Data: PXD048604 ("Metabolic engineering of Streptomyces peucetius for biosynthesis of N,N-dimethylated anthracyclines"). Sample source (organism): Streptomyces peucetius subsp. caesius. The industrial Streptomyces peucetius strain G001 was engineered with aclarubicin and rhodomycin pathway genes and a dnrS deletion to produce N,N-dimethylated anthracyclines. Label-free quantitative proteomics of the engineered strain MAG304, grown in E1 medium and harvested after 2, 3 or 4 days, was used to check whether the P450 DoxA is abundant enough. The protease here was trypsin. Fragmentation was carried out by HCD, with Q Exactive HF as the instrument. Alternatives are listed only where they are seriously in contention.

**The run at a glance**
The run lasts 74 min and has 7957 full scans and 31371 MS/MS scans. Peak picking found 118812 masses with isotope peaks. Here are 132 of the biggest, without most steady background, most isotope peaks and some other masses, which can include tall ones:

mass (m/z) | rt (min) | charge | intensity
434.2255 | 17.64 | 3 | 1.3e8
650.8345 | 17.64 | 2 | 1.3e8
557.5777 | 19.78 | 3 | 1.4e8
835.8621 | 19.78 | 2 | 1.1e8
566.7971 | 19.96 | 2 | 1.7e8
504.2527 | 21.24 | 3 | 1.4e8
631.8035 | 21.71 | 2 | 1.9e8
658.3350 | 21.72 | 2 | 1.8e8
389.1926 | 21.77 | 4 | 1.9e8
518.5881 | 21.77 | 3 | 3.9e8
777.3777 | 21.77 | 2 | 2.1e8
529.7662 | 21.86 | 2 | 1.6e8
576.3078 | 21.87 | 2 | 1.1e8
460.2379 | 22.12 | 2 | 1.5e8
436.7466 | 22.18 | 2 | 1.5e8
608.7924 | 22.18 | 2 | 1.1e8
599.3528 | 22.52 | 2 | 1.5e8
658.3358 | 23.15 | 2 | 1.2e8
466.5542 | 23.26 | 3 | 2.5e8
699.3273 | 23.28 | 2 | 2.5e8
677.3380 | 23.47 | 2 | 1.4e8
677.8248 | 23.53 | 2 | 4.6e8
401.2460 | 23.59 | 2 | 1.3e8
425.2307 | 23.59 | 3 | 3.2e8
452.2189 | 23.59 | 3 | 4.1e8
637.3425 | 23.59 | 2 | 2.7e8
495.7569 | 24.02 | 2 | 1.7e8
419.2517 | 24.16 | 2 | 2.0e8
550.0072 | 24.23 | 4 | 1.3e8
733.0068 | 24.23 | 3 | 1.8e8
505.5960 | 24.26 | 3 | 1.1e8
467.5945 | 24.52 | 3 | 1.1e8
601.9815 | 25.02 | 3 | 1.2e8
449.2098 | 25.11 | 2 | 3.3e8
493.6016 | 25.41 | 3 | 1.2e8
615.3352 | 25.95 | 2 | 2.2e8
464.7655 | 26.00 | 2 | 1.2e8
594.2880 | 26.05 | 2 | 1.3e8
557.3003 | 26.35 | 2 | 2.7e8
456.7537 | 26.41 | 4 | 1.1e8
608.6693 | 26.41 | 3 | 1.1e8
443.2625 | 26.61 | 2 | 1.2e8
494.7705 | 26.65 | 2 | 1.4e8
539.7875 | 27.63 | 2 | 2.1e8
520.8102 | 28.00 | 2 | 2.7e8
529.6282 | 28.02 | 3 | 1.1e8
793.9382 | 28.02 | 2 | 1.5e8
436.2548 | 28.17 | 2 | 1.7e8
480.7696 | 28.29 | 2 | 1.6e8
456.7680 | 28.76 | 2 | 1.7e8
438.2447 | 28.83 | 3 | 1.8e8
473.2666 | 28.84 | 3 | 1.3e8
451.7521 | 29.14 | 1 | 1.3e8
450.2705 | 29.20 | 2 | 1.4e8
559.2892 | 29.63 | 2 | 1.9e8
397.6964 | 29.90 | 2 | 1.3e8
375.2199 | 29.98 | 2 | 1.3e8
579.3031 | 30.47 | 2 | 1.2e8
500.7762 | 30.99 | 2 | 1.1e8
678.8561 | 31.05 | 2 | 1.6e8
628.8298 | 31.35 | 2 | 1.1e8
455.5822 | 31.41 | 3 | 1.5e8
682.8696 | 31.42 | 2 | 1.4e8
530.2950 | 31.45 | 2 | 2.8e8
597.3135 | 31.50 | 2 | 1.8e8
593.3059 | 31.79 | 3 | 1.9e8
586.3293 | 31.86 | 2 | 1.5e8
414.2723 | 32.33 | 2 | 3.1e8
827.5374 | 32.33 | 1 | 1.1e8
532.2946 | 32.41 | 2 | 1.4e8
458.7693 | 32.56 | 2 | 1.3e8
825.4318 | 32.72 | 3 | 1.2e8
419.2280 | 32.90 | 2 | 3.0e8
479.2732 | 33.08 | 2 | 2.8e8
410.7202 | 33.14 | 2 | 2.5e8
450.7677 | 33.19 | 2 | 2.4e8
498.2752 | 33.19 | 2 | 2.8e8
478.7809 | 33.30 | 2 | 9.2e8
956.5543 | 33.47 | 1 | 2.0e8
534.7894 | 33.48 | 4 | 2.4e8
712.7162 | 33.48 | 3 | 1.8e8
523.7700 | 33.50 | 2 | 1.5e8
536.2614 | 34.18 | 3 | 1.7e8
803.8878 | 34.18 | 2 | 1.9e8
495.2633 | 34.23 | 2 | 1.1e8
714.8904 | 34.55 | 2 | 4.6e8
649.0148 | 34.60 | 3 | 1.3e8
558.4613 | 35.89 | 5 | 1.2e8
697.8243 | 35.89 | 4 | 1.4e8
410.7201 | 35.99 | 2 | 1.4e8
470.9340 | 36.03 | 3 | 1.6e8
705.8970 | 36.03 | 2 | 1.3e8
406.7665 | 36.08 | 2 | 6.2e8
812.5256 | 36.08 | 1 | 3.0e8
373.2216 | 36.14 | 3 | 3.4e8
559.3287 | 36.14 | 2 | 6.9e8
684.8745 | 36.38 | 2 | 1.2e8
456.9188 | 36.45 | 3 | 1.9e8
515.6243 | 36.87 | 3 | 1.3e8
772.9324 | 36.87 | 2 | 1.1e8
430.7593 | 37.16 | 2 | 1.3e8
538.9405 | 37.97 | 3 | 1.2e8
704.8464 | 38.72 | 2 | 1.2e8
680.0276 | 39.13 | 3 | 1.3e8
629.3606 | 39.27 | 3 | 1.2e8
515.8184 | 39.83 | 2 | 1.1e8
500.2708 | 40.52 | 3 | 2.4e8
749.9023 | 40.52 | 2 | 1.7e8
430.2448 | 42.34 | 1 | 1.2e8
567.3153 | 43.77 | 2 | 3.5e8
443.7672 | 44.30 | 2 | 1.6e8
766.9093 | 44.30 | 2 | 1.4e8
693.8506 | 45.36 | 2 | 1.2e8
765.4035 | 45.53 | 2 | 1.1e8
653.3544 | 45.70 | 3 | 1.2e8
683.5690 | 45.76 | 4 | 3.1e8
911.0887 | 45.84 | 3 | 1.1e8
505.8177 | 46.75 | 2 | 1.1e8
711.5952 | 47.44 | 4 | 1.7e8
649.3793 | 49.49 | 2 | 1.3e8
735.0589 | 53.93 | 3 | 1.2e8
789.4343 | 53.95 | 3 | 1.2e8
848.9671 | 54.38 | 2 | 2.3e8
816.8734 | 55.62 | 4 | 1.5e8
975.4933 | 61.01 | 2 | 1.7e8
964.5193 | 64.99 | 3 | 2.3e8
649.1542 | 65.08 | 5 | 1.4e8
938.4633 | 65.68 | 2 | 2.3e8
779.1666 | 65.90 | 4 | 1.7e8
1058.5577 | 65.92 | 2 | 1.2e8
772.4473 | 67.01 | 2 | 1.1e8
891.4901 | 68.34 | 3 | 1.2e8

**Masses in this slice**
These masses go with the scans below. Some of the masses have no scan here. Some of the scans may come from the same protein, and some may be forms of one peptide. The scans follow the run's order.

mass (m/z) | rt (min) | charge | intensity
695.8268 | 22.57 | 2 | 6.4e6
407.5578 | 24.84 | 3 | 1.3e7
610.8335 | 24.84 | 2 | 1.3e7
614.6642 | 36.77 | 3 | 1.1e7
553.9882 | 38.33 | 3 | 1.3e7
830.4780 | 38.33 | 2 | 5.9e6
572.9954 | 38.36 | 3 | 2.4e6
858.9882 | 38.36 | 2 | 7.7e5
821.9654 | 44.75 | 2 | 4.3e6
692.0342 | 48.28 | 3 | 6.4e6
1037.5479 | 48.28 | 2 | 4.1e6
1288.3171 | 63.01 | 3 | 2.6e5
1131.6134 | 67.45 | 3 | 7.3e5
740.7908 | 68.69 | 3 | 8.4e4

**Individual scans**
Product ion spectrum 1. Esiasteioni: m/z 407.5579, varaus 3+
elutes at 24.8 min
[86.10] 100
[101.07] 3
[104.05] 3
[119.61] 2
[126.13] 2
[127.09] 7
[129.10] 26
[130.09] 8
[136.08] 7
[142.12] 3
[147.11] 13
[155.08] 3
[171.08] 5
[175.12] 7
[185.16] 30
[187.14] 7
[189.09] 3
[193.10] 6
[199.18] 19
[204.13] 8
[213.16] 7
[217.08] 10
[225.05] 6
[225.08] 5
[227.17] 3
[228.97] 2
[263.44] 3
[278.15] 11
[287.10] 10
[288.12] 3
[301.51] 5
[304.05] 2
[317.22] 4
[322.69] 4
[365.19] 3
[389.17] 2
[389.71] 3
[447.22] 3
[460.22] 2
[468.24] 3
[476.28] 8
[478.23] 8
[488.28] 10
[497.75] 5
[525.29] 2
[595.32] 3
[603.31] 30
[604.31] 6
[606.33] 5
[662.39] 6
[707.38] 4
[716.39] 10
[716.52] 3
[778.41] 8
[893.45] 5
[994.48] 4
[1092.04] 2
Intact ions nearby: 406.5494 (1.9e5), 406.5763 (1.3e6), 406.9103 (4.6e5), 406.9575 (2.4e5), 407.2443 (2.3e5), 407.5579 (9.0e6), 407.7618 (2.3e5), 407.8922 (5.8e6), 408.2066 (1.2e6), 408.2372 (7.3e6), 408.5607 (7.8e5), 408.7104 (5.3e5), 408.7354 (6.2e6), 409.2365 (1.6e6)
Fragment matches: 147.11 y1 +K, 278.15 y2 +M, 478.23 y4 +AE, 606.33 y5 +K, 707.38 y6 +T, 778.41 y7 +A, 389.71 y7^2+, 893.45 y8 +D, 447.22 y8^2+, 994.48 y9 +T, 497.75 y9^2+, 227.17 b2 +II, 129.10 y1-H2O, 130.09 y1-NH3, 460.22 y4-H2O, 199.18 a2, 189.09 TD-CO internal, 217.08 TD internal, 288.12 TDA internal, 86.10 Imm-L/I, 104.05 Imm-M
Putative peptide: IITDATKAEMK
Confidence: very strong
Likely interfering peptide: VLDGNLGK (2+), giving 204.13 y2, 213.16 b2, 317.22 y3, 488.28 y5, 603.31 y6, 716.39 y7

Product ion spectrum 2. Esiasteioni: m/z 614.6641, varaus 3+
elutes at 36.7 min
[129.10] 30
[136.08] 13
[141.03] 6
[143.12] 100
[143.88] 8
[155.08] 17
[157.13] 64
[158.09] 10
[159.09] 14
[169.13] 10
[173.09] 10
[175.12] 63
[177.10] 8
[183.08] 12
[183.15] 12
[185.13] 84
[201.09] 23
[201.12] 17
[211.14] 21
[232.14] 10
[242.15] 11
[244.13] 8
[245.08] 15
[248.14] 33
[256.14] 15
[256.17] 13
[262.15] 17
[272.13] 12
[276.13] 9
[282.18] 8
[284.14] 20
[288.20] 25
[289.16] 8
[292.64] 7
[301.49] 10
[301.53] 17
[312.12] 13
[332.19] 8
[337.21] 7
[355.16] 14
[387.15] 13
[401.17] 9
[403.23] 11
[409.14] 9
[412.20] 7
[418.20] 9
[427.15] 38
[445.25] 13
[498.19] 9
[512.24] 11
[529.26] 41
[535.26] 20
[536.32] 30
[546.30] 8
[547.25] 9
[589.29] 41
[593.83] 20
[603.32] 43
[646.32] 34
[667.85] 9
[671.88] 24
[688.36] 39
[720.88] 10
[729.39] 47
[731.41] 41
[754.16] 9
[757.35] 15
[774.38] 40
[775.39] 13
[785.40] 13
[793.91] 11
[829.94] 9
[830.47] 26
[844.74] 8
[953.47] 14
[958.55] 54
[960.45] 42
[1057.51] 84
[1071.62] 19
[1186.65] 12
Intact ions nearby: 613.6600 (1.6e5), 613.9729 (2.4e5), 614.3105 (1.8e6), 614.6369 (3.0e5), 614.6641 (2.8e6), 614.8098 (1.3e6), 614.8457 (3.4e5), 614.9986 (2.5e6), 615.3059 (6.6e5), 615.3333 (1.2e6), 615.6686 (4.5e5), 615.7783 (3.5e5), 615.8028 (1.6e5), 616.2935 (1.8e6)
Fragment matches: no ion series assigned
Putative peptide: unknown

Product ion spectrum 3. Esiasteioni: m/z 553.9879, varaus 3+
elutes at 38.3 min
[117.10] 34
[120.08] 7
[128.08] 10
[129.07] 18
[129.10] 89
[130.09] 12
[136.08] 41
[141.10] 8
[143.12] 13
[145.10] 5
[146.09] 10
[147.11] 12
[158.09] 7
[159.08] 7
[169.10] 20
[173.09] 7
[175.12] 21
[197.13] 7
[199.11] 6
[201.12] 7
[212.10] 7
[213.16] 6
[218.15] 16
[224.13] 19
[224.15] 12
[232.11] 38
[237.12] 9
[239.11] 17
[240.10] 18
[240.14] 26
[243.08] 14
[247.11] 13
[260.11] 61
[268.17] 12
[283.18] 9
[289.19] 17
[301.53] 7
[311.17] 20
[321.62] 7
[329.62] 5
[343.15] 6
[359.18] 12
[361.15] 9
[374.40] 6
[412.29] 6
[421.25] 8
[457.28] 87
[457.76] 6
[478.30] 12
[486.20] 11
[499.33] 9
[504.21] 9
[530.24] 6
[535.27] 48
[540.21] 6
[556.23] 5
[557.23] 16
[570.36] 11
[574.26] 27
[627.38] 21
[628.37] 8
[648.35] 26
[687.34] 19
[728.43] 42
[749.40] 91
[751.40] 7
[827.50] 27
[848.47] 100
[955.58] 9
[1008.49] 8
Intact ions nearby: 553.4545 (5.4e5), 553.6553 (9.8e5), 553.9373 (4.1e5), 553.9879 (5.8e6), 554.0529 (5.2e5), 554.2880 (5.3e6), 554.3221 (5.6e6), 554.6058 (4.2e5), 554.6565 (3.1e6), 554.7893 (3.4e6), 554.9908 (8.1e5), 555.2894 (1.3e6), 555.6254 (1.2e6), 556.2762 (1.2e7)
Fragment matches: 147.11 y1 +K, 218.15 y2 +A, 289.19 y3 +A, 145.10 y3^2+, 457.28 y5 +PA, 570.36 y6 +I, 627.38 y7 +G, 728.43 y8 +T, 827.50 y9 +V, 955.58 y10 +K, 478.30 y10^2+, 129.10 y1-H2O, 130.09 y1-NH3, 201.12 y2-NH3, 239.11 b2-H2O, 240.10 b2-NH3, 504.21 b4-NH3, 574.26 b5-H2O, 687.34 b6-H2O, 457.76 b8-H2O^2+, 240.14 PAA internal, 268.17 GIP internal, 311.17 PAAA internal, 412.29 AIKV internal, 136.08 Imm-Y
Putative peptide: QQYTAIKVTGIPAAAK
Confidence: very strong

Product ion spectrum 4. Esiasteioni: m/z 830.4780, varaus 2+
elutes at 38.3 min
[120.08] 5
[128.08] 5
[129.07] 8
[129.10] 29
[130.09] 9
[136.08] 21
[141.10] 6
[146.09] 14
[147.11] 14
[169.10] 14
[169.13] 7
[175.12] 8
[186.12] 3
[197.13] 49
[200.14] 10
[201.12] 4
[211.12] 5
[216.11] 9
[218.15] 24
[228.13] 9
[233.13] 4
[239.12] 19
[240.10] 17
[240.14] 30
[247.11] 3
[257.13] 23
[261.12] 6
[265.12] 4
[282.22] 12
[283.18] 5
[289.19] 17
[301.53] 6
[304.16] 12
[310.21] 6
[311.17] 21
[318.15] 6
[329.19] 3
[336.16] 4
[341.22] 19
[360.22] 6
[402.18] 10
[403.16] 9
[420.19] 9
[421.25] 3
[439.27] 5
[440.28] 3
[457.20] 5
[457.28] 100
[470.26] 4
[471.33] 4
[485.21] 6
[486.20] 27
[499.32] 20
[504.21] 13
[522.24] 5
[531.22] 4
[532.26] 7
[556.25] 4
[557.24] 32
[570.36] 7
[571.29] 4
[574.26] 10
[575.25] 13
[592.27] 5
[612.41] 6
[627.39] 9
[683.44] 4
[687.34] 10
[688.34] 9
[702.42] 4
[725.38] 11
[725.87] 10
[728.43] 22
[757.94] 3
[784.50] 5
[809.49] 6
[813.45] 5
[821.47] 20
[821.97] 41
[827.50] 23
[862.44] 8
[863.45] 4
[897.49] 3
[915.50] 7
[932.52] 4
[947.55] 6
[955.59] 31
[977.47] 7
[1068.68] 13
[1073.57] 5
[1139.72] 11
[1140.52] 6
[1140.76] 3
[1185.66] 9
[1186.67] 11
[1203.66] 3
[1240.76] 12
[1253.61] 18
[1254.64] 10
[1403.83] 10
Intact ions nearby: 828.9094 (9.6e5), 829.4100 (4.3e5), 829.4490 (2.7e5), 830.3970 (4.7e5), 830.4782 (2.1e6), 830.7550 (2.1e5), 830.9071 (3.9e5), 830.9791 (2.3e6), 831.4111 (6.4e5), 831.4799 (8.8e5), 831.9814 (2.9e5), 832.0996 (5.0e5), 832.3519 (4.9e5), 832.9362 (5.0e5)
Same neutral mass as scan 3, at another charge and at about the same time. Recurring here: scan 3's y1, y2, y3, y5, y6, y8, y9 and y10.
Fragment matches: 147.11 y1 +K, 218.15 y2 +A, 289.19 y3 +A, 360.22 y4 +A, 457.28 y5 +P, 570.36 y6 +I, 728.43 y8 +TG, 827.50 y9 +V, 955.59 y10 +K, 1068.68 y11 +I, 1139.72 y12 +A, 1240.76 y13 +T, 1403.83 y14 +Y, 702.42 y14^2+, 257.13 b2 +QQ, 420.19 b3 +Y, 592.27 b5 +TA, 932.52 b8 +IKV, 1203.66 b11 +TGI, 129.10 y1-H2O, 130.09 y1-NH3, 200.14 y2-H2O, 201.12 y2-NH3, 809.49 y9-H2O, 757.94 y15-NH3^2+, 239.12 b2-H2O, 240.10 b2-NH3, 402.18 b3-H2O, 403.16 b3-NH3, 504.21 b4-NH3, 574.26 b5-H2O, 575.25 b5-NH3, 687.34 b6-H2O, 688.34 b6-NH3, 915.50 b8-NH3, 1073.57 b10-NH3, 1185.66 b11-H2O, 821.47 precursor-H2O^2+, 821.97 precursor-NH3^2+, 141.10 PA-CO internal, 169.10 PA internal, 240.14 PAA internal, 247.11 YT-H2O internal, 265.12 YT internal, 311.17 PAAA internal, 318.15 YTA-H2O internal, 336.16 YTA internal, 136.08 Imm-Y, 1186.67 b11-H2O isotope
Putative peptide: QQYTAIKVTGIPAAAK
Confidence: very strong

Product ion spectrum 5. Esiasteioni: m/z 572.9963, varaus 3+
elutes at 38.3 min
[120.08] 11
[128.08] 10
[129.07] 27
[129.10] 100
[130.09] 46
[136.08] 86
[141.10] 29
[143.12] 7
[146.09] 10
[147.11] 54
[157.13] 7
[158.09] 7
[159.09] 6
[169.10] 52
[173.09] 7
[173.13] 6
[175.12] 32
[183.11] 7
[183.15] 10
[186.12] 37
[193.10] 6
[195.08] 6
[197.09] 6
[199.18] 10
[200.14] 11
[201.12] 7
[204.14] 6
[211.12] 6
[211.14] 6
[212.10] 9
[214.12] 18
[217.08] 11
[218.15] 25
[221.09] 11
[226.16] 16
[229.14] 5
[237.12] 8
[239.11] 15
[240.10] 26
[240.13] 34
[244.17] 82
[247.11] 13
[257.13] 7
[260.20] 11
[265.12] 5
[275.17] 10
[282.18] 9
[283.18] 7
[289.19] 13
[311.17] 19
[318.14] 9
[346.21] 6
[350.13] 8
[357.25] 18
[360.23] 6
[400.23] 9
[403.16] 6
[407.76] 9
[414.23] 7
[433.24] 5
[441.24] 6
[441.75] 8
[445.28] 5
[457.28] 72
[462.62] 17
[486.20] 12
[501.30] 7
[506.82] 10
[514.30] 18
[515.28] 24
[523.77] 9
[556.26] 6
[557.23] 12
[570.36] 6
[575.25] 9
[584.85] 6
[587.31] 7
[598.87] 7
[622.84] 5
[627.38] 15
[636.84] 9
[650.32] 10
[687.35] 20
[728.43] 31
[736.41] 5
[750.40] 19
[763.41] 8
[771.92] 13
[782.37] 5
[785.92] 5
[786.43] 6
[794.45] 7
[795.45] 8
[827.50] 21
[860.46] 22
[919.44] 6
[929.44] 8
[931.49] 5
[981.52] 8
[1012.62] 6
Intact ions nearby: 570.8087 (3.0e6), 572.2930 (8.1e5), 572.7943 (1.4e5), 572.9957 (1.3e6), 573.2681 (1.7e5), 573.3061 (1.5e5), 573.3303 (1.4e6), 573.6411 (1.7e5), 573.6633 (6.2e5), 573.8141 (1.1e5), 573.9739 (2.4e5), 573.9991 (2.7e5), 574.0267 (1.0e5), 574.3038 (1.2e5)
Against scan 3, this peptide measures about 57.03 Da heavier. The peaks in common include that scan's y1, y2, y3, y5, y6, y7, y8 and y9. Shifted by that mass, divided by the ion's charge: scan 3's y10 to 1012.62, y10^2+ to 506.82.
Fragment matches: 147.11 y1 +K, 218.15 y2 +A, 289.19 y3 +A, 360.23 y4 +A, 457.28 y5 +P, 229.14 y5^2+, 570.36 y6 +I, 627.38 y7 +G, 728.43 y8 +T, 827.50 y9 +V, 1012.62 y10 +K[Carbamidomethyl], 506.82 y10^2+, 598.87 y12^2+ +AI, 257.13 b2 +QQ, 129.10 y1-H2O, 130.09 y1-NH3, 200.14 y2-H2O, 201.12 y2-NH3, 239.11 b2-H2O, 240.10 b2-NH3, 403.16 b3-NH3, 575.25 b5-NH3, 687.35 b6-H2O, 214.12 AAA internal, 240.13 PAA internal, 282.18 IPA internal, 311.17 PAAA internal, 136.08 Imm-Y
Putative peptide: QQYTAIK[Carbamidomethyl]VTGIPAAAK
Confidence: strong

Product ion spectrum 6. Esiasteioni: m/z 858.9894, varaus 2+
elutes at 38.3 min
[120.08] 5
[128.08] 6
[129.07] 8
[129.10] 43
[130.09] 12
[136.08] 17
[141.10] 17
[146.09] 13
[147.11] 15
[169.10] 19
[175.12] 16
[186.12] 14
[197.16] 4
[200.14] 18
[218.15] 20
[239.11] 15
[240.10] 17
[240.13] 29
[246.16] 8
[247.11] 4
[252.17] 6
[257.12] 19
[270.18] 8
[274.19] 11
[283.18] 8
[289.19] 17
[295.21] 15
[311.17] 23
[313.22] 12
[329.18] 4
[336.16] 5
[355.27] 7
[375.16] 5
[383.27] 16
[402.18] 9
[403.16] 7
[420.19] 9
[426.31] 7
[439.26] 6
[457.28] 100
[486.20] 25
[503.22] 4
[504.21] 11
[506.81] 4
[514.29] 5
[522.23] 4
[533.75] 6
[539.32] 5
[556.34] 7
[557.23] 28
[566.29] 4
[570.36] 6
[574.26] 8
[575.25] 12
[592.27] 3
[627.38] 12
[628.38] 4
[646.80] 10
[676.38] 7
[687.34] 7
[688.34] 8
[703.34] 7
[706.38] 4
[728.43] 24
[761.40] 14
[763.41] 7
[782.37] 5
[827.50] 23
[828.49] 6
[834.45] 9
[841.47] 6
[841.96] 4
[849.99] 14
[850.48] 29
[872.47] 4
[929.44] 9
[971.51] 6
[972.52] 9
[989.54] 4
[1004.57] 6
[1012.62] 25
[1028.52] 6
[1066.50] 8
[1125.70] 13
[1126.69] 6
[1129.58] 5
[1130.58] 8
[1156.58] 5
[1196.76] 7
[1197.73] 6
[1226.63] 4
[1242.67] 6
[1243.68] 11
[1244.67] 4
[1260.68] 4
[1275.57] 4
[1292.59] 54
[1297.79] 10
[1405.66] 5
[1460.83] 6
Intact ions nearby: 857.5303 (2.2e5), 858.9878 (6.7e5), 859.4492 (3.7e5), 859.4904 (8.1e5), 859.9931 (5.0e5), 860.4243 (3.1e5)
The same neutral mass as scan 5, in a different charge state and at about the same time. Recurring here: that scan's y3, y5, y6, y7, y8, y9, y10 and y10^2+.
Fragment matches: 147.11 y1 +K, 218.15 y2 +A, 289.19 y3 +A, 457.28 y5 +PA, 570.36 y6 +I, 627.38 y7 +G, 728.43 y8 +T, 827.50 y9 +V, 1012.62 y10 +K[Carbamidomethyl], 506.81 y10^2+, 1125.70 y11 +I, 1297.79 y13 +TA, 1460.83 y14 +Y, 257.12 b2 +QQ, 420.19 b3 +Y, 592.27 b5 +TA, 989.54 b8 +IK[Carbamidomethyl]V, 1260.68 b11 +TGI, 129.10 y1-H2O, 130.09 y1-NH3, 200.14 y2-H2O, 239.11 b2-H2O, 240.10 b2-NH3, 402.18 b3-H2O, 403.16 b3-NH3, 503.22 b4-H2O, 504.21 b4-NH3, 574.26 b5-H2O, 575.25 b5-NH3, 687.34 b6-H2O, 688.34 b6-NH3, 872.47 b7-H2O, 972.52 b8-NH3, 1129.58 b10-H2O, 1130.58 b10-NH3, 1242.67 b11-H2O, 1243.68 b11-NH3, 706.38 b13-NH3^2+, 849.99 precursor-H2O^2+, 850.48 precursor-NH3^2+, 141.10 PA-CO internal, 169.10 PA internal, 240.13 PAA internal, 311.17 PAAA internal, 336.16 YTA internal, 136.08 Imm-Y
Putative peptide: QQYTAIK[Carbamidomethyl]VTGIPAAAK
Confidence: strong

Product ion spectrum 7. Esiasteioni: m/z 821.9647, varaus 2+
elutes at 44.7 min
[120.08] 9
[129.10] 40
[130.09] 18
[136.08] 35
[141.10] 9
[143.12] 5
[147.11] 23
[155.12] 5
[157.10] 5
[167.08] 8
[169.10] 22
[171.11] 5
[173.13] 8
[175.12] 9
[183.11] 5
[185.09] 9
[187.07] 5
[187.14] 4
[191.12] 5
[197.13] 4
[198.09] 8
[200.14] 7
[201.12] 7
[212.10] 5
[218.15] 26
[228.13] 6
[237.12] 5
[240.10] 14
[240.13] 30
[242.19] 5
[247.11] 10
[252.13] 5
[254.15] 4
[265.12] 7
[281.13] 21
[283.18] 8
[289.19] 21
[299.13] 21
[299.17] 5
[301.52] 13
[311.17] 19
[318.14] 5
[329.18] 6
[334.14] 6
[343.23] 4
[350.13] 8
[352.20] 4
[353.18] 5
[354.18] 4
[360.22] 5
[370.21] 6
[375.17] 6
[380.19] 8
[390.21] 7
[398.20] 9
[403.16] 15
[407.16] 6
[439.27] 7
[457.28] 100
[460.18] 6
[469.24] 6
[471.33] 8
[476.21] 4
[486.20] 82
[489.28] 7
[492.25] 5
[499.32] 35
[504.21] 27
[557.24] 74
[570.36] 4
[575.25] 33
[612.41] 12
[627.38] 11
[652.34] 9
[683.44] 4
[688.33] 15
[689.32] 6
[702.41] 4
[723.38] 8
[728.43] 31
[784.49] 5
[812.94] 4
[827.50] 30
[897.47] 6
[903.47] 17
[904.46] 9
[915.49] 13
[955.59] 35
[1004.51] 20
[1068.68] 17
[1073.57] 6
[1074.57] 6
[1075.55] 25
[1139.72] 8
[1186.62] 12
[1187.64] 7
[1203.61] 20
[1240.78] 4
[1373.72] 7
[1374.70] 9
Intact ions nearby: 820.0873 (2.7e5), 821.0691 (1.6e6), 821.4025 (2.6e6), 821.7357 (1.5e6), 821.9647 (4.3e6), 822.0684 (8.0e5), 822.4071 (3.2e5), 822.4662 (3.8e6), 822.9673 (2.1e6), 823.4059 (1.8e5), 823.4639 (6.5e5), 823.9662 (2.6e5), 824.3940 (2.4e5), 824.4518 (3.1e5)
Against scan 4, this peptide measures about 17.03 Da lighter. Shared peaks include that scan's y6, y8, y9, y10, y11, y12, y13 and y14^2+. Shifted by that mass: scan 4's b2 to 240.10, b3 to 403.16, b5 to 575.25, b8 to 915.49.
Fragment matches: 147.11 y1 +K, 218.15 y2 +A, 289.19 y3 +A, 360.22 y4 +A, 457.28 y5 +P, 570.36 y6 +I, 627.38 y7 +G, 728.43 y8 +T, 827.50 y9 +V, 955.59 y10 +K, 1068.68 y11 +I, 1139.72 y12 +A, 1240.78 y13 +T, 702.41 y14^2+ +Y, 240.10 b2 +[Gln->pyro-Glu]-QQ, 403.16 b3 +Y, 504.21 b4 +T, 575.25 b5 +A, 688.33 b6 +I, 915.49 b8 +KV, 1073.57 b10 +TG, 129.10 y1-H2O, 130.09 y1-NH3, 200.14 y2-H2O, 201.12 y2-NH3, 486.20 b4-H2O, 557.24 b5-H2O, 897.47 b8-H2O, 212.10 a2, 375.17 a3, 476.21 a4, 141.10 PA-CO internal, 143.12 GI-CO internal, 169.10 PA internal, 171.11 GI internal, 237.12 YT-CO internal, 240.13 PAA internal, 242.19 IK internal, 247.11 YT-H2O internal, 265.12 YT internal, 311.17 PAAA internal, 136.08 Imm-Y, 1074.57 b10 isotope
Putative peptide: [Gln->pyro-Glu]-QQYTAIKVTGIPAAAK
Confidence: very strong

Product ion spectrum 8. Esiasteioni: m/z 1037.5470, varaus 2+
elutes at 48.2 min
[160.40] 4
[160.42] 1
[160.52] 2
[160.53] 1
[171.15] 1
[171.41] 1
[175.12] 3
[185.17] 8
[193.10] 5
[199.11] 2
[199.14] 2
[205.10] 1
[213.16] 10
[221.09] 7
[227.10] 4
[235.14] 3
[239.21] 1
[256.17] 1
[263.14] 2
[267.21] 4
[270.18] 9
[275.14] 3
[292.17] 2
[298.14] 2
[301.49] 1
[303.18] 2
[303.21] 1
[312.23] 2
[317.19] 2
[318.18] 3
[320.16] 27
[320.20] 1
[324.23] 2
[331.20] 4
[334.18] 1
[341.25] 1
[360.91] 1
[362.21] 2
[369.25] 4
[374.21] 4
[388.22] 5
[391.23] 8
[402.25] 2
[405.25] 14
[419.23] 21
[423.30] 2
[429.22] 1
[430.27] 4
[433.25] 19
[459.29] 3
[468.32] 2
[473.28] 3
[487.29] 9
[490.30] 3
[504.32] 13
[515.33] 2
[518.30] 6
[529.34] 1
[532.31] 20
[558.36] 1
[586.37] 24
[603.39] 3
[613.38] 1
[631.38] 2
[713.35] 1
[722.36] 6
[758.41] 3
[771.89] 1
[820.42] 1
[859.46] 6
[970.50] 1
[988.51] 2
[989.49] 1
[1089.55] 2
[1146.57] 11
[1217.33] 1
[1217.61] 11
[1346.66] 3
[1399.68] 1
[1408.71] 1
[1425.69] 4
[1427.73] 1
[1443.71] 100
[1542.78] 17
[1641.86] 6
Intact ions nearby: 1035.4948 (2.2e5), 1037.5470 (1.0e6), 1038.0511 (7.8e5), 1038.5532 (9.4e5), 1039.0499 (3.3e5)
Fragment matches: 175.12 y1 +R, 303.18 y2 +Q, 402.25 y3 +V, 515.33 y4 +L, 586.37 y5 +A, 758.41 y7 +GD, 859.46 y8 +T, 988.51 y9 +E, 1089.55 y10 +T, 1146.57 y11 +G, 1217.61 y12 +A, 1346.66 y13 +E, 1443.71 y14 +P, 722.36 y14^2+, 1542.78 y15 +V, 771.89 y15^2+, 1641.86 y16 +V, 213.16 b2 +LV, 270.18 b3 +G, 433.25 b4 +Y, 532.31 b5 +V, 631.38 b6 +V, 970.50 y9-H2O, 1425.69 y14-H2O, 713.35 y14-H2O^2+, 613.38 b6-H2O, 185.17 a2, 405.25 a4, 504.32 a5, 603.39 a6, 171.15 VV-CO internal, 193.10 GY-CO internal, 199.11 PE-CO internal, 199.14 VV internal, 221.09 GY internal, 227.10 PE internal, 235.14 YV-CO internal, 263.14 YV internal, 298.14 PEA internal, 320.16 VGY internal, 362.21 YVV internal, 419.23 VGYV internal
Putative peptide: LVGYVVPEAGTETGDALVQR
Confidence: very strong

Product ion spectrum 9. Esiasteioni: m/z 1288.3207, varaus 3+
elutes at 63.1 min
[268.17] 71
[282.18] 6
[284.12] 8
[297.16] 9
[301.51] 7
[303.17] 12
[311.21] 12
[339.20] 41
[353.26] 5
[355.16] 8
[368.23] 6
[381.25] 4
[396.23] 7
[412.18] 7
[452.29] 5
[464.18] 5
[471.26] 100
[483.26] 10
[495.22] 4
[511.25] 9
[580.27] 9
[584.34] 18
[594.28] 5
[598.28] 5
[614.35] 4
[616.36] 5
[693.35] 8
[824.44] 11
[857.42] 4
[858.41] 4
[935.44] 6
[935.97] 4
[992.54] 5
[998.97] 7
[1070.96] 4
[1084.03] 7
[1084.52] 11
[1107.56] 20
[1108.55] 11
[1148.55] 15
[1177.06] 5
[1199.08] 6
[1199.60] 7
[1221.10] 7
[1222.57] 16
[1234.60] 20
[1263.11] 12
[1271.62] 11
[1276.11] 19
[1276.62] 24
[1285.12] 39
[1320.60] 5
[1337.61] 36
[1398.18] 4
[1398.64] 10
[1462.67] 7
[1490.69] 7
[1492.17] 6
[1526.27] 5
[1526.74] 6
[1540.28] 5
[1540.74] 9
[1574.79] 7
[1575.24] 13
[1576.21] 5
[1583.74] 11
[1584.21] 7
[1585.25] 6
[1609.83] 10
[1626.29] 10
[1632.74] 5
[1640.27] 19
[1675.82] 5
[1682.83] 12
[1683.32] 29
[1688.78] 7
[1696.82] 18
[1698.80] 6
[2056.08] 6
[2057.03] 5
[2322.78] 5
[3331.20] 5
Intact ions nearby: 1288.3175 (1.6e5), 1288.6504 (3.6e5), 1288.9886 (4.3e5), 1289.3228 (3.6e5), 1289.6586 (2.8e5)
Fragment matches: 303.17 y4, 471.26 y6 +PA, 584.34 y7 +I, 616.36 b5, 992.54 b8 +YVN, 1107.56 b9 +D, 1222.57 b10 +D, 1337.61 b11 +D, 998.97 b16^2+, 1084.03 b18^2+ +GL, 1148.55 b19^2+ +E, 1199.08 b20^2+ +T, 1234.60 b21^2+ +A, 1285.12 b22^2+ +T, 1398.18 b24^2+ +PE, 1490.69 b27^2+ +GAG, 1583.74 b29^2+ +VS, 1640.27 b30^2+ +I, 1696.82 b31^2+ +I, 1320.60 b11-NH3, 1574.79 b13-H2O, 1276.11 b22-H2O^2+, 1276.62 b22-NH3^2+, 1575.24 b29-NH3^2+, 268.17 PAV internal, 282.18 IPA internal, 284.12 PEG internal, 339.20 PAVA internal, 355.16 PEGA internal, 381.25 IPAV internal, 396.23 PAVAG internal, 412.18 PEGAG internal, 511.25 PEGAGV internal
Putative peptide: RFVNVYVNDDDVRFEQGLETATPEGAGVSIIPAVAGG
Confidence: strong

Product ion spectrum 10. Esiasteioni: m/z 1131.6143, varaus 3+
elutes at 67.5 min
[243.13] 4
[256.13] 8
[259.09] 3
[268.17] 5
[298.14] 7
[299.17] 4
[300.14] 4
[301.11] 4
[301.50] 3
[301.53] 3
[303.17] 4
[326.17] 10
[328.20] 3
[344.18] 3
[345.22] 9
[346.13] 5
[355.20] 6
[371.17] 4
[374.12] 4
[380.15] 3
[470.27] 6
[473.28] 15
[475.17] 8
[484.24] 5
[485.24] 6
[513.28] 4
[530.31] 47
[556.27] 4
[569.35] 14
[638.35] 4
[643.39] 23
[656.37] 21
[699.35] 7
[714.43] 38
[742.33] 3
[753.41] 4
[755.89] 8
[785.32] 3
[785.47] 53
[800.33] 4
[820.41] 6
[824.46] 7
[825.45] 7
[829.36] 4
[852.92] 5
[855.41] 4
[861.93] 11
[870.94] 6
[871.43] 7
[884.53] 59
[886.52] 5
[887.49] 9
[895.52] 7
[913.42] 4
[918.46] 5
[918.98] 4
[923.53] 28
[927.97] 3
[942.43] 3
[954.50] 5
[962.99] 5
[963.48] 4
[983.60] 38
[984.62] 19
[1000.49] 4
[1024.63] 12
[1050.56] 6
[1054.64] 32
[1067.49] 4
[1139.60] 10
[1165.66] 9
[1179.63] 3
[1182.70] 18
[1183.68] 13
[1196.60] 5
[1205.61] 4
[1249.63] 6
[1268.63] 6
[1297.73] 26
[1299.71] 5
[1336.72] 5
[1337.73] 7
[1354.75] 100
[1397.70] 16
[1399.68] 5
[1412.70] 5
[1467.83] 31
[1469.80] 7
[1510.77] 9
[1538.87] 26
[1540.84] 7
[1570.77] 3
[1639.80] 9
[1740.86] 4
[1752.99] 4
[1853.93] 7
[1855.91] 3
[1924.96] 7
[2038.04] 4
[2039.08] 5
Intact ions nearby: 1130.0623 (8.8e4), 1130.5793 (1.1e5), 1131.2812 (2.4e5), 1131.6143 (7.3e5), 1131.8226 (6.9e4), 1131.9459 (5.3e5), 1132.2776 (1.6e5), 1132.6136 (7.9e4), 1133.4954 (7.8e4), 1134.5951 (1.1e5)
Fragment matches: 345.22 y3 +GIR, 473.28 y5 +GA, 530.31 y6 +G, 643.39 y7 +L, 714.43 y8 +A, 785.47 y9 +A, 884.53 y10 +V, 983.60 y11 +V, 1054.64 y12 +A, 1182.70 y13 +Q, 1297.73 y14 +D, 1354.75 y15 +G, 1467.83 y16 +L, 1538.87 y17 +A, 1752.99 y19 +TL, 470.27 b4, 569.35 b5 +V, 656.37 b6 +S, 824.46 b8 +PA, 923.53 b9 +V, 1139.60 b11 +TD, 1268.63 b12 +E, 1397.70 b13 +E, 699.35 b13^2+, 1510.77 b14 +L, 755.89 b14^2+, 1639.80 b15 +E, 820.41 b15^2+, 1740.86 b16 +T, 870.94 b16^2+, 1853.93 b17 +L, 1924.96 b18 +A, 962.99 b18^2+, 2038.04 b19 +L, 328.20 y3-NH3, 513.28 y6-NH3, 1165.66 y13-NH3, 1336.72 y15-H2O, 1337.73 y15-NH3, 638.35 b6-H2O, 861.93 b16-H2O^2+, 918.46 b17-H2O^2+, 918.98 b17-NH3^2+, 1196.60 b23-NH3^2+, 243.13 LE internal, 256.13 SPA internal, 259.09 EE internal, 268.17 PAV internal, 299.17 QAV internal, 301.11 GDQ internal, 326.17 LET-H2O internal, 344.18 LET internal, 346.13 TDE internal, 355.20 VSPA internal, 374.12 DEE internal, 475.17 TDEE internal, 484.24 PAVTD internal
Putative peptide: ARLEVSPAVTDEELETLALGDQAVVAALGGAGIR with an M+1 precursor
Confidence: very strong

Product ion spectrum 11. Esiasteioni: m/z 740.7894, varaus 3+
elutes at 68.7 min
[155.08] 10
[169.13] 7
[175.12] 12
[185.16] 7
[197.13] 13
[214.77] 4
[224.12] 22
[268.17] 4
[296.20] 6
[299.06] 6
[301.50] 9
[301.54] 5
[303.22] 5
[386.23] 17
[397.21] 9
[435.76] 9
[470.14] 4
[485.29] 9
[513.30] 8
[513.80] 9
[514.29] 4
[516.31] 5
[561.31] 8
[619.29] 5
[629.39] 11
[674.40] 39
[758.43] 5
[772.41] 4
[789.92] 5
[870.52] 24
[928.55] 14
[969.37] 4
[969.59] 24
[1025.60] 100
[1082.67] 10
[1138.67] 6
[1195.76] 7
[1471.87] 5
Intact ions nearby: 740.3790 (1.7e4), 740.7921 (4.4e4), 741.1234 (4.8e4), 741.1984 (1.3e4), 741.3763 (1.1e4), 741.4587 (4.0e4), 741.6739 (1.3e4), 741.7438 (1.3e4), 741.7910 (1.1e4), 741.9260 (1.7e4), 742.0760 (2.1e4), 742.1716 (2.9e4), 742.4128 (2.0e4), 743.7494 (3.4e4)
Fragment matches: 175.12 y1 +R, 516.31 y4 +VLE, 629.39 y5 +I, 928.55 y8 +GLE, 1025.60 y9 +P, 513.30 y9^2+, 1138.67 y10 +L, 561.31 b6, 674.40 b7 +L, 386.23 b8^2+ +P, 870.52 b9 +V, 435.76 b9^2+, 969.59 b10 +V, 485.29 b10^2+, 1082.67 b11 +L, 1195.76 b12 +L, 155.08 GP internal, 169.13 PV-CO internal, 197.13 PV internal, 268.17 PGL internal, 296.20 PVV internal, 397.21 PGLE internal, 513.80 y9^2+ isotope
Putative peptide: HVGPGLLPVVLLPGLEIVLER
Confidence: very strong

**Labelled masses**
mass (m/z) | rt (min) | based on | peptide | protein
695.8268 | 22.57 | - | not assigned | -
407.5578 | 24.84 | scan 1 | IITDATKAEMK | -
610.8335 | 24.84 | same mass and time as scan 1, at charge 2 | IITDATKAEMK | -
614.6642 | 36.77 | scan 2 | not assigned | -
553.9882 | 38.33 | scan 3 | QQYTAIKVTGIPAAAK | -
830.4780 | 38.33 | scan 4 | QQYTAIKVTGIPAAAK | -
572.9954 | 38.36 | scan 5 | QQYTAIK[Carbamidomethyl]VTGIPAAAK | -
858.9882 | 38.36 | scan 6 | QQYTAIK[Carbamidomethyl]VTGIPAAAK | -
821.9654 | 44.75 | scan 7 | [Gln->pyro-Glu]-QQYTAIKVTGIPAAAK | -
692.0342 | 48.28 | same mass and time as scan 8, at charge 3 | LVGYVVPEAGTETGDALVQR | -
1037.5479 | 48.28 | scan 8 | LVGYVVPEAGTETGDALVQR | -
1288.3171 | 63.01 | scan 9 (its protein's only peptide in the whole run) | RFVNVYVNDDDVRFEQGLETATPEGAGVSIIPAVAGG | MoaD/ThiS family protein (A0ABY6I9L1) (rests on one peptide)
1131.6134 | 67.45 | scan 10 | ARLEVSPAVTDEELETLALGDQAVVAALGGAGIR with an M+1 precursor | -
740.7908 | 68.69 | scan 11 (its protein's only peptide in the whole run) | HVGPGLLPVVLLPGLEIVLER | ATP-binding protein (A0ABY6I276) (rests on one peptide)